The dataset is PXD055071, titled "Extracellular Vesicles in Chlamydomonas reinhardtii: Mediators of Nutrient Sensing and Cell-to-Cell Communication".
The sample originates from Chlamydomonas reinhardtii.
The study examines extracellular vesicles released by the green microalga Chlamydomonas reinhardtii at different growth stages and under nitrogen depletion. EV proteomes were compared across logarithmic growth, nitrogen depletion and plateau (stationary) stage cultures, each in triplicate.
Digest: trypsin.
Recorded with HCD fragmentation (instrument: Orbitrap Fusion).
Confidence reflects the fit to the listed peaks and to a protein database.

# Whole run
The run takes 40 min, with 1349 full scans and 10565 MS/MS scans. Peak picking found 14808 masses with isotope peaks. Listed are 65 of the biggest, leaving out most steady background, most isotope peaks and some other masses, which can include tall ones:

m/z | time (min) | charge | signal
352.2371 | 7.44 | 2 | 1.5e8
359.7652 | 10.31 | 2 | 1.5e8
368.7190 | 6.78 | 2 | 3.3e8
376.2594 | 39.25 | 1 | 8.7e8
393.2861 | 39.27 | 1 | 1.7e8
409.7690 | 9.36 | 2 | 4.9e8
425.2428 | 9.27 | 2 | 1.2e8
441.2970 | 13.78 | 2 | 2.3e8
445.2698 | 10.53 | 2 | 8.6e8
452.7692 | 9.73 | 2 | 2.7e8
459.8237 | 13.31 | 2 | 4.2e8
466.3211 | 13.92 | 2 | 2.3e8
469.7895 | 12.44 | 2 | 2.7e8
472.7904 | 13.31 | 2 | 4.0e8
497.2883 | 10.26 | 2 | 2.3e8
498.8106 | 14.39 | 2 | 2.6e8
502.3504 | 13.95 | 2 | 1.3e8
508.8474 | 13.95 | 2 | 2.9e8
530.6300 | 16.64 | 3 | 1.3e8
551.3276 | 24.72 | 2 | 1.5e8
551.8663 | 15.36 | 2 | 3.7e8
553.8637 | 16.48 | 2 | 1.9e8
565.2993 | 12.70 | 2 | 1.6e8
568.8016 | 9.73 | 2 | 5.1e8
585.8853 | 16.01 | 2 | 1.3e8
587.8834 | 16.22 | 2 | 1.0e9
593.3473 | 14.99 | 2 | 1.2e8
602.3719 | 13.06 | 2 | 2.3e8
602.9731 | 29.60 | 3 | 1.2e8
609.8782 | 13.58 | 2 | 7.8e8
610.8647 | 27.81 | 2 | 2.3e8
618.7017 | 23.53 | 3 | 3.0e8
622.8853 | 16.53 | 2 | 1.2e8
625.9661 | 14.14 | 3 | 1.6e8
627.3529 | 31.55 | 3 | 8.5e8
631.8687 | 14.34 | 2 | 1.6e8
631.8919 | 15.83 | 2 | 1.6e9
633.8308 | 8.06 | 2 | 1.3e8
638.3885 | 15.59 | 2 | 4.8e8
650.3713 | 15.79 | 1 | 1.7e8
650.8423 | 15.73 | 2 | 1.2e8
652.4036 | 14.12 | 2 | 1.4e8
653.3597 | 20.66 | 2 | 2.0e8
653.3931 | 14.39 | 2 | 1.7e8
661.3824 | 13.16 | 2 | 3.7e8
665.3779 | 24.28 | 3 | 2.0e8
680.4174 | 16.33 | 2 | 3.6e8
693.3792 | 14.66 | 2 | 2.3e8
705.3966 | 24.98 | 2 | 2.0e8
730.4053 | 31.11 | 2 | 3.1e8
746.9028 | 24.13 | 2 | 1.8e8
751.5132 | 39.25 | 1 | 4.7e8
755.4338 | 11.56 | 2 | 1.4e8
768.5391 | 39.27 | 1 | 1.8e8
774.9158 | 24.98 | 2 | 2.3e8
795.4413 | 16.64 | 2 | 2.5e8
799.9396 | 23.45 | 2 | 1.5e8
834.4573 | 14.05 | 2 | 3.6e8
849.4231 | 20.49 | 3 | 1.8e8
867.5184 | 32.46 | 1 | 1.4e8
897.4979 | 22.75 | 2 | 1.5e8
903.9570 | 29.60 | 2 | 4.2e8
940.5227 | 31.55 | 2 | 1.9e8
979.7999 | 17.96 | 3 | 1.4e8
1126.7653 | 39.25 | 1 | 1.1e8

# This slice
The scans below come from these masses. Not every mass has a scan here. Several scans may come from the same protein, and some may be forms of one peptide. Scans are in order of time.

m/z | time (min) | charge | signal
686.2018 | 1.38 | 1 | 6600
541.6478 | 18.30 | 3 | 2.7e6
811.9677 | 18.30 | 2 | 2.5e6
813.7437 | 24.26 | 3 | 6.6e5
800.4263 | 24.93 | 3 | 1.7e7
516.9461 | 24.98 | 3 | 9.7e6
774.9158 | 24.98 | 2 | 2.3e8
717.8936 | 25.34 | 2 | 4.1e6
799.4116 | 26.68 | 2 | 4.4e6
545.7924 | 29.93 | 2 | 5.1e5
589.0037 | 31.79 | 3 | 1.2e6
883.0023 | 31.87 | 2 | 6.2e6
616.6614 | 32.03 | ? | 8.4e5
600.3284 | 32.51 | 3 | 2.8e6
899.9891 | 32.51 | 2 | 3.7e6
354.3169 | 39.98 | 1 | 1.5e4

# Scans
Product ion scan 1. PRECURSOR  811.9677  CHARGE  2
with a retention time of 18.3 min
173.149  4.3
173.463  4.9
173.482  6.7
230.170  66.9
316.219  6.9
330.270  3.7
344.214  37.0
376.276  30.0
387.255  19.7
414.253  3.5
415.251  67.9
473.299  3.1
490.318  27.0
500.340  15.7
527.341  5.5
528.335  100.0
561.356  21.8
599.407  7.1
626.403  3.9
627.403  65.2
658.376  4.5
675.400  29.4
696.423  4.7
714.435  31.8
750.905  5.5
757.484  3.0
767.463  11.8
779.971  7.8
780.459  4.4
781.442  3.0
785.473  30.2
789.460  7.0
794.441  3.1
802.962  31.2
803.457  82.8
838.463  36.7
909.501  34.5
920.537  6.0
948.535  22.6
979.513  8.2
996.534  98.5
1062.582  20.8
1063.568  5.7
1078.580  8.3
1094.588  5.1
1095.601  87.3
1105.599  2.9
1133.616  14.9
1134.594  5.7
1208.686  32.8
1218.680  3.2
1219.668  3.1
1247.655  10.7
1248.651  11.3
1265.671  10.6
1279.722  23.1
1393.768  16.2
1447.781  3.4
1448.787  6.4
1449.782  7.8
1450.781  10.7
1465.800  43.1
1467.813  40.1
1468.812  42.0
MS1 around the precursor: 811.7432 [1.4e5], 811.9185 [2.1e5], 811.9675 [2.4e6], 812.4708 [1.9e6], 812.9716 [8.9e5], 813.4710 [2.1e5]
Interpreted peaks:
- y(1) +K(tmt), 376.28
- y(2) +N, 490.32
- y(3) +A, 561.36
- y(4) +N, 675.40
- y(5) +Y, 838.46
- y(6) +A, 909.50
- y(7) +S, 996.53
- y(8) +V, 1095.60
- y(9) +I, 1208.69
- y(10) +A, 1279.72
- b(1) +(tmt)-N, 344.21
- b(2) +A, 415.25
- b(3) +I, 528.34
- b(4) +V, 627.40
- b(5) +S, 714.44
- b(6) +A, 785.47
- b(7) +Y, 948.54
- b(8) +N, 1062.58
- b(9) +A, 1133.62
- b(10) +N, 1247.66
- y(4)-NH3, 658.38
- y(7)-NH3, 979.51
- y(8)-NH3, 1078.58
- b(5)-H2O, 696.42
- b(6)-H2O, 767.46
- a(1), 316.22
- a(2), 387.26
- a(3), 500.34
- a(4), 599.41
- a(7), 920.54
- a(10), 1219.67
- p-H2O++, 802.96
- p-NH3++, 803.46
- tag ion, 230.17
- b(10) isotope, 1248.65
Proposed peptide: (tmt)-NAIVSAYNANK(tmt) 0.99

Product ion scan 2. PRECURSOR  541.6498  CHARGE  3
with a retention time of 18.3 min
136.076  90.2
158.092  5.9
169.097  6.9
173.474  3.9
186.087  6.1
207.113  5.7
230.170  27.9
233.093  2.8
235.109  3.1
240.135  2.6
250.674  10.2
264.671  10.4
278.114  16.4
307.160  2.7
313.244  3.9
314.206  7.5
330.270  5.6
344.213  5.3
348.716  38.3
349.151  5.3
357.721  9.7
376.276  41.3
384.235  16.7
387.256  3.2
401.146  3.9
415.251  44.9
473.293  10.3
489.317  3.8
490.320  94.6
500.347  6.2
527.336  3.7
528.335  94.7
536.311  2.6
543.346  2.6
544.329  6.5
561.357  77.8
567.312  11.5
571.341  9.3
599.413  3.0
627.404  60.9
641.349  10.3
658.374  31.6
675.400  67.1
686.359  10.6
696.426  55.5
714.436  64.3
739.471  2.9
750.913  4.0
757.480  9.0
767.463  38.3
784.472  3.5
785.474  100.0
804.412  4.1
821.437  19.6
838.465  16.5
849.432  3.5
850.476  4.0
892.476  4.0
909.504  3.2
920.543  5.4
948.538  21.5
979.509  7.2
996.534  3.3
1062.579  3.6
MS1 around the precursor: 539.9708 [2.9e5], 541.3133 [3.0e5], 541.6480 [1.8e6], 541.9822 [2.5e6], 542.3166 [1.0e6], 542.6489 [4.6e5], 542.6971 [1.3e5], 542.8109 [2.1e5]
The same neutral mass as scan 1, at another charge and at about the same time. Recurring here: that scan's b(8), y(1), y(2), y(3), y(4), y(5), y(6) and y(7).
Interpreted peaks:
- y(1) +K(tmt), 376.28
- y(2) +N, 490.32
- y(3) +A, 561.36
- y(4) +N, 675.40
- y(5) +Y, 838.47
- y(6) +A, 909.50
- y(7) +S, 996.53
- b(1) +(tmt)-N, 344.21
- b(2) +A, 415.25
- b(3) +I, 528.34
- b(4) +V, 627.40
- b(5) +S, 714.44
- b(6) +A, 785.47
- b(7) +Y, 948.54
- b(8) +N, 1062.58
- y(2)-NH3, 473.29
- y(3)-H2O, 543.35
- y(3)-NH3, 544.33
- y(4)-NH3, 658.37
- y(5)-NH3, 821.44
- y(6)-NH3, 892.48
- y(7)-NH3, 979.51
- b(5)-H2O, 696.43
- b(6)-H2O, 767.46
- a(2), 387.26
- a(4), 599.41
- a(6), 757.48
- a(7), 920.54
- internal-NA-CO, 158.09
- internal-NA, 186.09
- internal-AY-CO, 207.11
- internal-AY, 235.11
- internal-YN, 278.11
- internal-AYN, 349.15
- Imm-Y, 136.08
- tag ion, 230.17
Proposed peptide: (tmt)-NAIVSAYNANK(tmt) 0.99

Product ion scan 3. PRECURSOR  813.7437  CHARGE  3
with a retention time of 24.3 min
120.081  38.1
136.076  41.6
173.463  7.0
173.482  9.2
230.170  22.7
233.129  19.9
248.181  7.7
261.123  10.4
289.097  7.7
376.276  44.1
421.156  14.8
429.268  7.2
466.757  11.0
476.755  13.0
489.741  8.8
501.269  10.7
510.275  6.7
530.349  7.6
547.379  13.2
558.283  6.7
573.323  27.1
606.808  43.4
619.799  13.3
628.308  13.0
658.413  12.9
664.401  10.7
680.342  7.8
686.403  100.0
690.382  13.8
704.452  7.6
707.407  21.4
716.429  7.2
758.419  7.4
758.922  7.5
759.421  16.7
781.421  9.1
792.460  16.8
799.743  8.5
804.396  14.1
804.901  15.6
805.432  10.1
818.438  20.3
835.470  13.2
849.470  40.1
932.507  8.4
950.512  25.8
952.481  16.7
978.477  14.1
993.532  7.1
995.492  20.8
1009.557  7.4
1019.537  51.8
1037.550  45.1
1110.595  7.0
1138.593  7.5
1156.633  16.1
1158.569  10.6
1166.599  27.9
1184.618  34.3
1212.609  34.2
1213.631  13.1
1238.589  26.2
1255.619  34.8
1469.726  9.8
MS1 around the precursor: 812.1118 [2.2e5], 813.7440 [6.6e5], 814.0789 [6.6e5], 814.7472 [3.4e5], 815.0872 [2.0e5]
Interpreted peaks: none made
Proposed peptide: unidentified

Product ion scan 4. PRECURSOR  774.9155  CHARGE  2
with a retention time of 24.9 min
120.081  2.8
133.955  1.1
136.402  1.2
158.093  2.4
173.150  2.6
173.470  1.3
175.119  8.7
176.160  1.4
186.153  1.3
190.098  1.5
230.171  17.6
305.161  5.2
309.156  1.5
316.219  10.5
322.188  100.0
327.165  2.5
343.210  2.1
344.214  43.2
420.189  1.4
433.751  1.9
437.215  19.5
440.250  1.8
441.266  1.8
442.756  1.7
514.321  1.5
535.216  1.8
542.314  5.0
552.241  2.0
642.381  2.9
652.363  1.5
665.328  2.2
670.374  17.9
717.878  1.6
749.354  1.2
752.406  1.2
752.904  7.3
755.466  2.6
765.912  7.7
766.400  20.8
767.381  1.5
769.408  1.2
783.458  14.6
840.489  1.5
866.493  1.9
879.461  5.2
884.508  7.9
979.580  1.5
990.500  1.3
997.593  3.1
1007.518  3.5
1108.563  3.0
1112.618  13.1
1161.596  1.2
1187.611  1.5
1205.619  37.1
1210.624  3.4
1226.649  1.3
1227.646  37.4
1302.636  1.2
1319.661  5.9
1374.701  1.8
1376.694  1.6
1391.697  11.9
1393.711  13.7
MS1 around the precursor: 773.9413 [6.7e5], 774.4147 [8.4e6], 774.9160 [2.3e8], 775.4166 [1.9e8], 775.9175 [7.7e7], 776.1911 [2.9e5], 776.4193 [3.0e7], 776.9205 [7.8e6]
Interpreted peaks:
- y(1) +R, 175.12
- y(2) +F, 322.19
- y(3) +D, 437.22
- y(4) +D, 552.24
- y(5) +L, 665.33
- y(7) +IT, 879.46
- y(8) +Q, 1007.52
- y(9) +T, 1108.56
- y(10) +P, 1205.62
- b(1) +(tmt)-N, 344.21
- b(2) +P, 441.27
- b(3) +T, 542.31
- b(4) +Q, 670.37
- b(5) +I, 783.46
- b(6) +T, 884.51
- b(7) +L, 997.59
- b(8) +D, 1112.62
- b(9) +D, 1227.65
- b(10) +F, 1374.70
- y(1)-NH3, 158.09
- y(2)-NH3, 305.16
- y(3)-NH3, 420.19
- y(4)-NH3, 535.22
- y(6)-NH3, 749.35
- y(8)-NH3, 990.50
- y(10)-H2O, 1187.61
- b(4)-H2O, 652.36
- b(6)-H2O, 866.49
- b(7)-H2O, 979.58
- b(9)-NH3, 1210.62
- a(1), 316.22
- a(3), 514.32
- a(4), 642.38
- a(5), 755.47
- p-H2O++, 765.91
- p-NH3++, 766.40
- internal-PTQ-H2O, 309.16
- internal-PTQ, 327.17
- internal-PTQI, 440.25
- Imm-F, 120.08
- tag ion, 230.17
Proposed peptide: (tmt)-NPTQITLDDFR 0.99

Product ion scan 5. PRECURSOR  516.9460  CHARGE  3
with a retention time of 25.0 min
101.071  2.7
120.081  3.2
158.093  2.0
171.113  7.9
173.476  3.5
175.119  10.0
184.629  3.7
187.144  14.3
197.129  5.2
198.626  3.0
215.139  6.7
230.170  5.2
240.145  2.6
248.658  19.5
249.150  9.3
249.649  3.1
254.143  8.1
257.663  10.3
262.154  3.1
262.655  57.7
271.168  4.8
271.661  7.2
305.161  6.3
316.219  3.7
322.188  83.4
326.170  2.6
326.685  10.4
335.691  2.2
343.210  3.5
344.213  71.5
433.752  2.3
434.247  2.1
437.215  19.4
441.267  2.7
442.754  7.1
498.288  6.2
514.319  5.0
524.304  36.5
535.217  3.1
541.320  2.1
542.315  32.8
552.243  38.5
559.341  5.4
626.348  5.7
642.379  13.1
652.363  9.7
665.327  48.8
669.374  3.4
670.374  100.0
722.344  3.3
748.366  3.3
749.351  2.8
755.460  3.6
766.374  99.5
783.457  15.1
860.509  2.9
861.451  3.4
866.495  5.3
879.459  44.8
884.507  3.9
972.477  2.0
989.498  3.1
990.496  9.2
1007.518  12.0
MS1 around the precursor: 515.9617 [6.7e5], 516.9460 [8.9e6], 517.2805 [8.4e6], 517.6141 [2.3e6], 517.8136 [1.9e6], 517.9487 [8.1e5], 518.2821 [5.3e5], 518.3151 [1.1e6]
Same neutral mass as scan 4, in a different charge state and at about the same time. The peaks in common include scan 4's b(6), y(1), y(2), y(3), y(4), y(5), y(7) and y(8).
Interpreted peaks:
- y(1) +R, 175.12
- y(2) +F, 322.19
- y(3) +D, 437.22
- y(4) +D, 552.24
- y(5) +L, 665.33
- y(6) +T, 766.37
- y(7) +I, 879.46
- y(8) +Q, 1007.52
- b(1) +(tmt)-N, 344.21
- b(2) +P, 441.27
- b(3) +T, 542.32
- b(4) +Q, 670.37
- b(5) +I, 783.46
- b(6) +T, 884.51
- y(1)-NH3, 158.09
- y(2)-NH3, 305.16
- y(4)-NH3, 535.22
- y(6)-H2O, 748.37
- y(6)-NH3, 749.35
- y(7)-H2O, 861.45
- y(8)-H2O, 989.50
- y(8)-NH3, 990.50
- b(3)-H2O, 524.30
- b(4)-H2O, 652.36
- b(6)-H2O, 866.50
- a(1), 316.22
- a(3), 514.32
- a(4), 642.38
- a(5), 755.46
- internal-IT-CO, 187.14
- internal-IT-H2O, 197.13
- internal-IT, 215.14
- Imm-Q, 101.07
- Imm-F, 120.08
- tag ion, 230.17
Proposed peptide: (tmt)-NPTQITLDDFR 0.99

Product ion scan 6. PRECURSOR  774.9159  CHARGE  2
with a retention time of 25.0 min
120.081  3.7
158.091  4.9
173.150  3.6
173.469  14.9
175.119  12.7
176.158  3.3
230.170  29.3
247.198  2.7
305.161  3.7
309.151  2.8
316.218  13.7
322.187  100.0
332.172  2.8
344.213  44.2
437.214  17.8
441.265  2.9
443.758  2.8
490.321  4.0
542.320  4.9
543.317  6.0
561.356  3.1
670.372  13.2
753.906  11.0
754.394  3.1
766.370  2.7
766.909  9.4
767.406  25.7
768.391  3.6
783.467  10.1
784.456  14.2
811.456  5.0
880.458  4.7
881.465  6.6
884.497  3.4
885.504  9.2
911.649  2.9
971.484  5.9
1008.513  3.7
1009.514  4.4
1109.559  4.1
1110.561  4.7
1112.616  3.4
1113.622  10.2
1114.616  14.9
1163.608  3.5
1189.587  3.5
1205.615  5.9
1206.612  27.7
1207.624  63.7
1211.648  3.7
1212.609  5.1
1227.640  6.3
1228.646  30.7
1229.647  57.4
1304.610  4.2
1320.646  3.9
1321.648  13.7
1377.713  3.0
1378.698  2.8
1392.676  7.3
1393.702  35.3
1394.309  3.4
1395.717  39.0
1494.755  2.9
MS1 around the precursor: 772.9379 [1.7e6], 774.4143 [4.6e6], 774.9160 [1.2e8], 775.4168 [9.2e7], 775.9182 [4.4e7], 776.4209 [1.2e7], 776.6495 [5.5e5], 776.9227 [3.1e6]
The same precursor as scan 4 and at about the same time. Recurring here: scan 4's b(4), b(6), b(8), b(9), y(1), y(2), y(3) and y(10).
Interpreted peaks:
- y(1) +R, 175.12
- y(2) +F, 322.19
- y(3) +D, 437.21
- y(6) +TLD, 766.37
- y(10), 1205.62
- b(1) +(tmt)-N, 344.21
- b(2) +P, 441.27
- b(4) +TQ, 670.37
- b(6) +IT, 884.50
- b(8) +LD, 1112.62
- b(9) +D, 1227.64
- y(1)-NH3, 158.09
- y(2)-NH3, 305.16
- a(1), 316.22
- Imm-F, 120.08
- tag ion, 230.17
Proposed peptide: (tmt)-NPTQITLDDFR 0.99

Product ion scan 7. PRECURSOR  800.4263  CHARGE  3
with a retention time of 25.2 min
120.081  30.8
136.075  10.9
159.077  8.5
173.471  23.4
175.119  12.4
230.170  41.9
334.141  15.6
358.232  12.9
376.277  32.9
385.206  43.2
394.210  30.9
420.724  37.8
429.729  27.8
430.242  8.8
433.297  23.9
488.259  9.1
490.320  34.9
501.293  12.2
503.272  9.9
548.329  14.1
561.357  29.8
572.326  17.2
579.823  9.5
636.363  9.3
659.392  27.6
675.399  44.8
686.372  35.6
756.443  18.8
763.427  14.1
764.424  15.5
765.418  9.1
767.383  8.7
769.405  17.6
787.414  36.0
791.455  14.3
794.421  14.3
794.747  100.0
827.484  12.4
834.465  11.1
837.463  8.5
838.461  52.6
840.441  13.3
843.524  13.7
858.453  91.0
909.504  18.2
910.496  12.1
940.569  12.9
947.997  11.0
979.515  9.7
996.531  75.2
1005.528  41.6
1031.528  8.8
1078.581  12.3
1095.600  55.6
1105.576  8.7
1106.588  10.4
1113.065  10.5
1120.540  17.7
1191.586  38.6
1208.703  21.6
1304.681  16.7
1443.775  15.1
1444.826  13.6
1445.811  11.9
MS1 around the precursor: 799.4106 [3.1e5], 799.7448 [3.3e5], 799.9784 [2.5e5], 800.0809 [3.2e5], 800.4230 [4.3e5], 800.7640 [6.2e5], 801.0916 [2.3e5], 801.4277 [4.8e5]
Compared with scan 2, the neutral mass is about 776.33 Da heavier. The peaks in common include scan 2's y(1), y(2), y(3), y(4), y(5), y(6) and y(7). Shifted by that mass: that scan's b(1) to 1120.54 (b(9) here), b(2) to 1191.59 (b(10) here), b(3) to 1304.68 (b(11) here).
Interpreted peaks:
- y(1) +K(tmt), 376.28
- y(2) +N, 490.32
- y(3) +A, 561.36
- y(4) +N, 675.40
- y(5) +Y, 838.46
- y(6) +A, 909.50
- y(7) +S, 996.53
- y(8) +V, 1095.60
- y(9) +I, 1208.70
- b(3) +(tmt)-EAA, 501.29
- b(4) +A, 572.33
- b(5) +N, 686.37
- b(6) +T, 787.41
- b(7) +A, 858.45
- b(8) +F, 1005.53
- b(9) +N(deam), 1120.54
- b(10) +A, 1191.59
- b(11) +I, 1304.68
- y(7)-NH3, 979.52
- y(8)-NH3, 1078.58
- b(6)-H2O, 769.41
- b(7)-H2O, 840.44
- p-H2O+++, 794.42
- p-NH3+++, 794.75
- internal-SA, 159.08
- internal-AFN(deam), 334.14
- Imm-F, 120.08
- Imm-Y, 136.08
- tag ion, 230.17
Proposed peptide: (tmt)-EAAANTAFN(deam)AIVSAYNANK(tmt) 0.98

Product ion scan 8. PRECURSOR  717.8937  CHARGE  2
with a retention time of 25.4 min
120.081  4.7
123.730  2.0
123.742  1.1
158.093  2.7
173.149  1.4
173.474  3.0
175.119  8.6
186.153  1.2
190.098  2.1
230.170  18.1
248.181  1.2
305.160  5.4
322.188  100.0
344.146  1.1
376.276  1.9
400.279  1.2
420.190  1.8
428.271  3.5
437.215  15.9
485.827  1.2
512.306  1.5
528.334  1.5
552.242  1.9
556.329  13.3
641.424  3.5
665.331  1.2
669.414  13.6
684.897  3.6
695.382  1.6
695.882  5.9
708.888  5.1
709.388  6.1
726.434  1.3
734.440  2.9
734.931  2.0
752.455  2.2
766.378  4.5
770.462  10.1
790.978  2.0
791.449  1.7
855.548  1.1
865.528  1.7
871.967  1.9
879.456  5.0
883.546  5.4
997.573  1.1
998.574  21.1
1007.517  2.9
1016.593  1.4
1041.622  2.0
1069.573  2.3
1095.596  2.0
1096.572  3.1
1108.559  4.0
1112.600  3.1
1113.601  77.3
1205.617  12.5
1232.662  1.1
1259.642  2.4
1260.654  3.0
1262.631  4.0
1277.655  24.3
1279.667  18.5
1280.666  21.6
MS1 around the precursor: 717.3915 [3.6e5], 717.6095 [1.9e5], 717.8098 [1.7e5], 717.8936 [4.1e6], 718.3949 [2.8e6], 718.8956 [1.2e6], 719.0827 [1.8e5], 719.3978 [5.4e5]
Relative to scan 5, this peptide measures about 114.04 Da lighter. Shared peaks include that scan's y(1), y(2), y(3), y(4), y(5), y(6), y(7) and y(8). Moved by the same mass: scan 5's b(3) to 428.27 (b(2) here), b(4) to 556.33 (b(3) here), b(5) to 669.41 (b(4) here), b(6) to 770.46 (b(5) here).
Interpreted peaks:
- y(1) +R, 175.12
- y(2) +F, 322.19
- y(3) +D, 437.22
- y(4) +D, 552.24
- y(5) +L, 665.33
- y(6) +T, 766.38
- y(7) +I, 879.46
- y(8) +Q, 1007.52
- y(9) +T, 1108.56
- b(2) +(tmt)-PT, 428.27
- b(3) +Q, 556.33
- b(4) +I, 669.41
- b(5) +T, 770.46
- b(6) +L, 883.55
- b(7) +D, 998.57
- b(8) +D, 1113.60
- y(1)-NH3, 158.09
- y(2)-NH3, 305.16
- y(3)-NH3, 420.19
- b(5)-H2O, 752.46
- b(6)-H2O, 865.53
- b(8)-H2O, 1095.60
- b(8)-NH3, 1096.57
- a(2), 400.28
- a(3), 528.33
- a(6), 855.55
- p-H2O++, 708.89
- p-NH3++, 709.39
- internal-LDD, 344.15
- Imm-F, 120.08
- tag ion, 230.17
Proposed peptide: (tmt)-PTQITLDDFR 0.99

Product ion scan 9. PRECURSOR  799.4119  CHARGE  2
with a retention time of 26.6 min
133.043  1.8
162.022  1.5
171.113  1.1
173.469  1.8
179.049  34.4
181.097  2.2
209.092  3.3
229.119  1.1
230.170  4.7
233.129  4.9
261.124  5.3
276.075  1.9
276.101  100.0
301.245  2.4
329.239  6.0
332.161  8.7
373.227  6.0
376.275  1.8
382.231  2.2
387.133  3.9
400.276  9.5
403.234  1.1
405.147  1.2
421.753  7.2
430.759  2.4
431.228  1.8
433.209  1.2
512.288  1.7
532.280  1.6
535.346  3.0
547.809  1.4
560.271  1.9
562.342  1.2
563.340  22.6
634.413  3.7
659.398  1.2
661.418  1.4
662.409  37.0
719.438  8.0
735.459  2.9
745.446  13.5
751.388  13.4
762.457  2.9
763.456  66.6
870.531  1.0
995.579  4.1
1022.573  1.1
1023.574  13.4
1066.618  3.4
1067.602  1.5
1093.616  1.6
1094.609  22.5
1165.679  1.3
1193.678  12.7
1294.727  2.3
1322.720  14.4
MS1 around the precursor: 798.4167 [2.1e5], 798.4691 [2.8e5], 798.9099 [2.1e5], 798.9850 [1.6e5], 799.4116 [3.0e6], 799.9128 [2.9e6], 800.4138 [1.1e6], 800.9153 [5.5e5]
Interpreted peaks:
- y(1) +C(cam), 179.05
- y(2) +P, 276.10
- y(3) +E, 405.15
- b(1) +(tmt)-V, 329.24
- b(2) +A, 400.28
- b(3) +Y, 563.34
- b(4) +V, 662.41
- b(5) +T, 763.46
- b(7) +PY, 1023.57
- b(8) +A, 1094.61
- b(9) +V, 1193.68
- b(10) +E, 1322.72
- y(3)-H2O, 387.13
- b(5)-H2O, 745.45
- a(1), 301.25
- a(3), 535.35
- a(4), 634.41
- a(5), 735.46
- a(7), 995.58
- a(8), 1066.62
- a(9), 1165.68
- a(10), 1294.73
- internal-AV, 171.11
- internal-VE, 229.12
- internal-PY-CO, 233.13
- internal-PY, 261.12
- internal-PYA, 332.16
- internal-PYAV, 431.23
- internal-TPYA, 433.21
- internal-PYAVE, 560.27
- Imm-C(cam), 133.04
- tag ion, 230.17
Proposed peptide: (tmt)-VAYVTPYAVEPC(cam) 0.99

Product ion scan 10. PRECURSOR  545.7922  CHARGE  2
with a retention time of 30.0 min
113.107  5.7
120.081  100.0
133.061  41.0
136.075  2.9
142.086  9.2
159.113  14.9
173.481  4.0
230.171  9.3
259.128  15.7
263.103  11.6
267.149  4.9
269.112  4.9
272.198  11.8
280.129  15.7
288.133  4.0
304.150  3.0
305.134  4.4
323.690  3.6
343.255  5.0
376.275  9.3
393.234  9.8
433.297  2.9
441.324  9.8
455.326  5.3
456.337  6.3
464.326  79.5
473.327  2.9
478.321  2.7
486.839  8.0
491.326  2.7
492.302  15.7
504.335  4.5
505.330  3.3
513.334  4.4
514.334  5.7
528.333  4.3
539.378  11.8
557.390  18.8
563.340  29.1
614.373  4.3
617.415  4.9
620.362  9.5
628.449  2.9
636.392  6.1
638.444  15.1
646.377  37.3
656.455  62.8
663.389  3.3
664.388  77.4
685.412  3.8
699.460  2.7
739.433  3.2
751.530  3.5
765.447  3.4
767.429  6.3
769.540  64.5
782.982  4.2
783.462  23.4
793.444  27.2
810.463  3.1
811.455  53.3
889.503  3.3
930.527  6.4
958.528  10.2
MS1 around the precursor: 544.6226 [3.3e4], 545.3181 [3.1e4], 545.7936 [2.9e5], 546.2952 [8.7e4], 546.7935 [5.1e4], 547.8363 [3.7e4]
Interpreted peaks:
- y(1) +N, 133.06
- y(2) +F, 280.13
- b(1) +(tmt)-Y, 393.23
- b(2) +V, 492.30
- b(3) +A, 563.34
- b(4) +T, 664.39
- b(5) +F, 811.46
- b(6) +F, 958.53
- y(2)-NH3, 263.10
- b(4)-H2O, 646.38
- b(5)-H2O, 793.44
- a(4), 636.39
- a(5), 783.46
- a(6), 930.53
- Imm-F, 120.08
- Imm-Y, 136.08
- tag ion, 230.17
Proposed peptide: (tmt)-YVATFFN 0.98

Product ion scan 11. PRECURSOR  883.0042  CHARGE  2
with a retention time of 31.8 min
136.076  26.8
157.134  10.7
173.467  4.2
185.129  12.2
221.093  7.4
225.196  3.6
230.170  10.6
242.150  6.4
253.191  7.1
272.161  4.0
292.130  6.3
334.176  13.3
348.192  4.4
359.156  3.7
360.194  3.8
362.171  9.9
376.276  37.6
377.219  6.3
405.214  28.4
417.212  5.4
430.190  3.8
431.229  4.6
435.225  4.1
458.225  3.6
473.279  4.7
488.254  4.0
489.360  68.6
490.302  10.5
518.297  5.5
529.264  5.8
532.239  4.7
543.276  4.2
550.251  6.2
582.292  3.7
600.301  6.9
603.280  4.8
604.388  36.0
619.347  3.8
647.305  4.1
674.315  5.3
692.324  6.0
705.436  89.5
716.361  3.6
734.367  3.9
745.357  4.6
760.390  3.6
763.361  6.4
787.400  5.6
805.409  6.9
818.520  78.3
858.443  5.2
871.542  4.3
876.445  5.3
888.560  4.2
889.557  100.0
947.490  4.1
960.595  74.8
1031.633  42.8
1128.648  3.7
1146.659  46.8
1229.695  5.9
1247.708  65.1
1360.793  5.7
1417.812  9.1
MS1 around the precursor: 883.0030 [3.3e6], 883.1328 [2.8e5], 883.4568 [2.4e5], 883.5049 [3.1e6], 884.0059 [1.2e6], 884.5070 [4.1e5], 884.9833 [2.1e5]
Interpreted peaks:
- y(1) +K(tmt), 376.28
- y(2) +L, 489.36
- y(3) +D, 604.39
- y(4) +T, 705.44
- y(5) +L, 818.52
- y(6) +A, 889.56
- y(7) +A, 960.60
- y(8) +A, 1031.63
- y(9) +D, 1146.66
- y(10) +T, 1247.71
- y(11) +L, 1360.79
- y(12) +G, 1417.81
- b(2) +AL, 185.13
- b(3) +Y, 348.19
- b(4) +G, 405.21
- b(5) +L, 518.30
- b(6) +T, 619.35
- b(7) +D, 734.37
- b(8) +A, 805.41
- b(9) +A, 876.45
- b(10) +A, 947.49
- y(6)-H2O, 871.54
- y(9)-H2O, 1128.65
- y(10)-H2O, 1229.70
- b(7)-H2O, 716.36
- b(8)-H2O, 787.40
- b(9)-H2O, 858.44
- a(2), 157.13
- a(4), 377.22
- a(5), 490.30
- internal-YG, 221.09
- internal-GLT, 272.16
- internal-LYG, 334.18
- internal-TDAA, 359.16
- internal-YGLT, 435.23
- Imm-Y, 136.08
- tag ion, 230.17
Proposed peptide: ALYGLTDAAALTDLK(tmt) 0.99

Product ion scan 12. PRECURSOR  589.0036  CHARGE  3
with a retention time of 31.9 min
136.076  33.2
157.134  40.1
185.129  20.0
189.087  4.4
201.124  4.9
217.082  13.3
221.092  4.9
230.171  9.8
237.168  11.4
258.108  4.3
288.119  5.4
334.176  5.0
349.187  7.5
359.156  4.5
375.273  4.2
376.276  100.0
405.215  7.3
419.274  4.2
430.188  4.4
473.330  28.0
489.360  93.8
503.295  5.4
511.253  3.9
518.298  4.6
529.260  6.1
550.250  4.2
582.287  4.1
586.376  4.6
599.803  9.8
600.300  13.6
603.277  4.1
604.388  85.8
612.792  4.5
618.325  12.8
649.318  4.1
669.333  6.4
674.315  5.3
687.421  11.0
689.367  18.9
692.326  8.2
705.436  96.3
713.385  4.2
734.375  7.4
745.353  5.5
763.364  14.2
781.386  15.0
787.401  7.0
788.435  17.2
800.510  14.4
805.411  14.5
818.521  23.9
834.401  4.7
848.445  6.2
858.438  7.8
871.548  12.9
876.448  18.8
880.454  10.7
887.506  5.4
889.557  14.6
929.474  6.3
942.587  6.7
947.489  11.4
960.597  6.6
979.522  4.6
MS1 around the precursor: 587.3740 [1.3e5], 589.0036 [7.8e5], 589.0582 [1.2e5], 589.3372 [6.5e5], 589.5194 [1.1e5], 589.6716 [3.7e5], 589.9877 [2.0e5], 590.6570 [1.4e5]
Same neutral mass as scan 11, at another charge and at about the same time. Recurring here: that scan's b(10), y(1), y(2), y(3), y(4), y(5), y(6) and y(7).
Interpreted peaks:
- y(1) +K(tmt), 376.28
- y(2) +L, 489.36
- y(3) +D, 604.39
- y(4) +T, 705.44
- y(5) +L, 818.52
- y(6) +A, 889.56
- y(7) +A, 960.60
- b(2) +AL, 185.13
- b(4) +YG, 405.22
- b(5) +L, 518.30
- b(7) +TD, 734.38
- b(8) +A, 805.41
- b(9) +A, 876.45
- b(10) +A, 947.49
- y(3)-H2O, 586.38
- y(4)-H2O, 687.42
- y(5)-H2O, 800.51
- y(6)-H2O, 871.55
- y(7)-H2O, 942.59
- b(8)-H2O, 787.40
- b(9)-H2O, 858.44
- b(10)-H2O, 929.47
- a(2), 157.13
- internal-TD-CO, 189.09
- internal-TD, 217.08
- internal-YG, 221.09
- internal-DAA, 258.11
- internal-TDA, 288.12
- internal-LYG, 334.18
- internal-TDAA, 359.16
- Imm-Y, 136.08
- tag ion, 230.17
Proposed peptide: ALYGLTDAAALTDLK(tmt) 0.99

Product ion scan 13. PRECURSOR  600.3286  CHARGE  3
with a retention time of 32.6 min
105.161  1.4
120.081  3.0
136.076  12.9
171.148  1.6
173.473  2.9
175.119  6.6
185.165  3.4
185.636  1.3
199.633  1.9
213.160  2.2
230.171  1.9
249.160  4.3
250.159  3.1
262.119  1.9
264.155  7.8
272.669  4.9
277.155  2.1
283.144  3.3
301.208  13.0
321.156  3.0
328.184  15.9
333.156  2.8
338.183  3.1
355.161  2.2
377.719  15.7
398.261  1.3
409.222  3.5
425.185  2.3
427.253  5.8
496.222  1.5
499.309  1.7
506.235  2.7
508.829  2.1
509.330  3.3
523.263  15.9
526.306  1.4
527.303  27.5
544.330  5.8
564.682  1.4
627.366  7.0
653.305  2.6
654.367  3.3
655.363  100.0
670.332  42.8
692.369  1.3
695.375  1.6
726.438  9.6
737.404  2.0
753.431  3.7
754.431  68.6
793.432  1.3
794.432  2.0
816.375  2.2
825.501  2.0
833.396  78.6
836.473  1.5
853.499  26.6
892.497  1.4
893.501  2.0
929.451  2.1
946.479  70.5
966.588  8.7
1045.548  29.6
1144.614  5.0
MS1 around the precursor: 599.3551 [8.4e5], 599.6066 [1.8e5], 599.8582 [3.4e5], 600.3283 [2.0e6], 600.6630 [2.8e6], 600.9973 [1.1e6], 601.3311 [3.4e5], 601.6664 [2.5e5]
Interpreted peaks:
- y(1) +R, 175.12
- y(2) +Y, 338.18
- y(3) +A, 409.22
- y(4) +N, 523.26
- y(5) +F, 670.33
- y(6) +Y, 833.40
- y(7) +L, 946.48
- y(8) +V, 1045.55
- y(9) +V, 1144.61
- b(1) +(tmt)-A, 301.21
- b(2) +P, 398.26
- b(3) +E, 527.30
- b(4) +Q, 655.36
- b(5) +V, 754.43
- b(6) +V, 853.50
- b(7) +L, 966.59
- y(2)-NH3, 321.16
- y(4)-NH3, 506.24
- y(5)-NH3, 653.31
- y(6)-NH3, 816.38
- y(7)-NH3, 929.45
- b(5)-NH3, 737.40
- b(6)-NH3, 836.47
- a(3), 499.31
- a(4), 627.37
- a(5), 726.44
- a(6), 825.50
- internal-VL-CO, 185.17
- internal-VL, 213.16
- internal-LY-CO, 249.16
- internal-FN, 262.12
- internal-LY, 277.16
- internal-FNA, 333.16
- internal-PEQ, 355.16
- internal-YFN, 425.19
- internal-YFNA, 496.22
- Imm-F, 120.08
- Imm-Y, 136.08
- tag ion, 230.17
Proposed peptide: (tmt)-APEQVVLYFNAYR 0.99

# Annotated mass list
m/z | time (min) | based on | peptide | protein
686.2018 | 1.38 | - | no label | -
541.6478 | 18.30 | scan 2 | (tmt)-NAIVSAYNANK(tmt) | Flagellar associated protein (A0A2K3E0J7)
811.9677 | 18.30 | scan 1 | (tmt)-NAIVSAYNANK(tmt) | Flagellar associated protein (A0A2K3E0J7)
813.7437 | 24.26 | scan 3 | no label | -
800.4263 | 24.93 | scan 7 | (tmt)-EAAANTAFN(deam)AIVSAYNANK(tmt) | Flagellar associated protein (A0A2K3E0J7)
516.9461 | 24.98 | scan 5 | (tmt)-NPTQITLDDFR | Flagellar associated protein (A0A2K3E0J7)
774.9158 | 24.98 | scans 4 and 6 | (tmt)-NPTQITLDDFR | Flagellar associated protein (A0A2K3E0J7)
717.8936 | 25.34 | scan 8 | (tmt)-PTQITLDDFR | Flagellar associated protein (A0A2K3E0J7)
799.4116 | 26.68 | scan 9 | (tmt)-VAYVTPYAVEPC(cam) | Flagellar associated protein (A0A2K3E0J7)
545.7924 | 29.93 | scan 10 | (tmt)-YVATFFN | Flagellar associated protein (A0A2K3E0J7)
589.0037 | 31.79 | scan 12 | ALYGLTDAAALTDLK(tmt) | Flagellar associated protein (A0A2K3E0J7)
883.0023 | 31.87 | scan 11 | ALYGLTDAAALTDLK(tmt) | Flagellar associated protein (A0A2K3E0J7)
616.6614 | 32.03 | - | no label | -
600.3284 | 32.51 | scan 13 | (tmt)-APEQVVLYFNAYR | Flagellar associated protein (A0A2K3E0J7)
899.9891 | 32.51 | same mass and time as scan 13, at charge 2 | (tmt)-APEQVVLYFNAYR | Flagellar associated protein (A0A2K3E0J7)
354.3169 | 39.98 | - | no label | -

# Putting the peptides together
- Scans 1, 2, 4, 5, 6, 7, 8, 9, 10, 11, 12 and 13: 8 peptides of Flagellar associated protein (CHLRE_02g081050v5, A0A2K3E0J7). These scans cover residues 142-153, 210-216, 218-236, 269-281 and 347-372 of its 529 residues.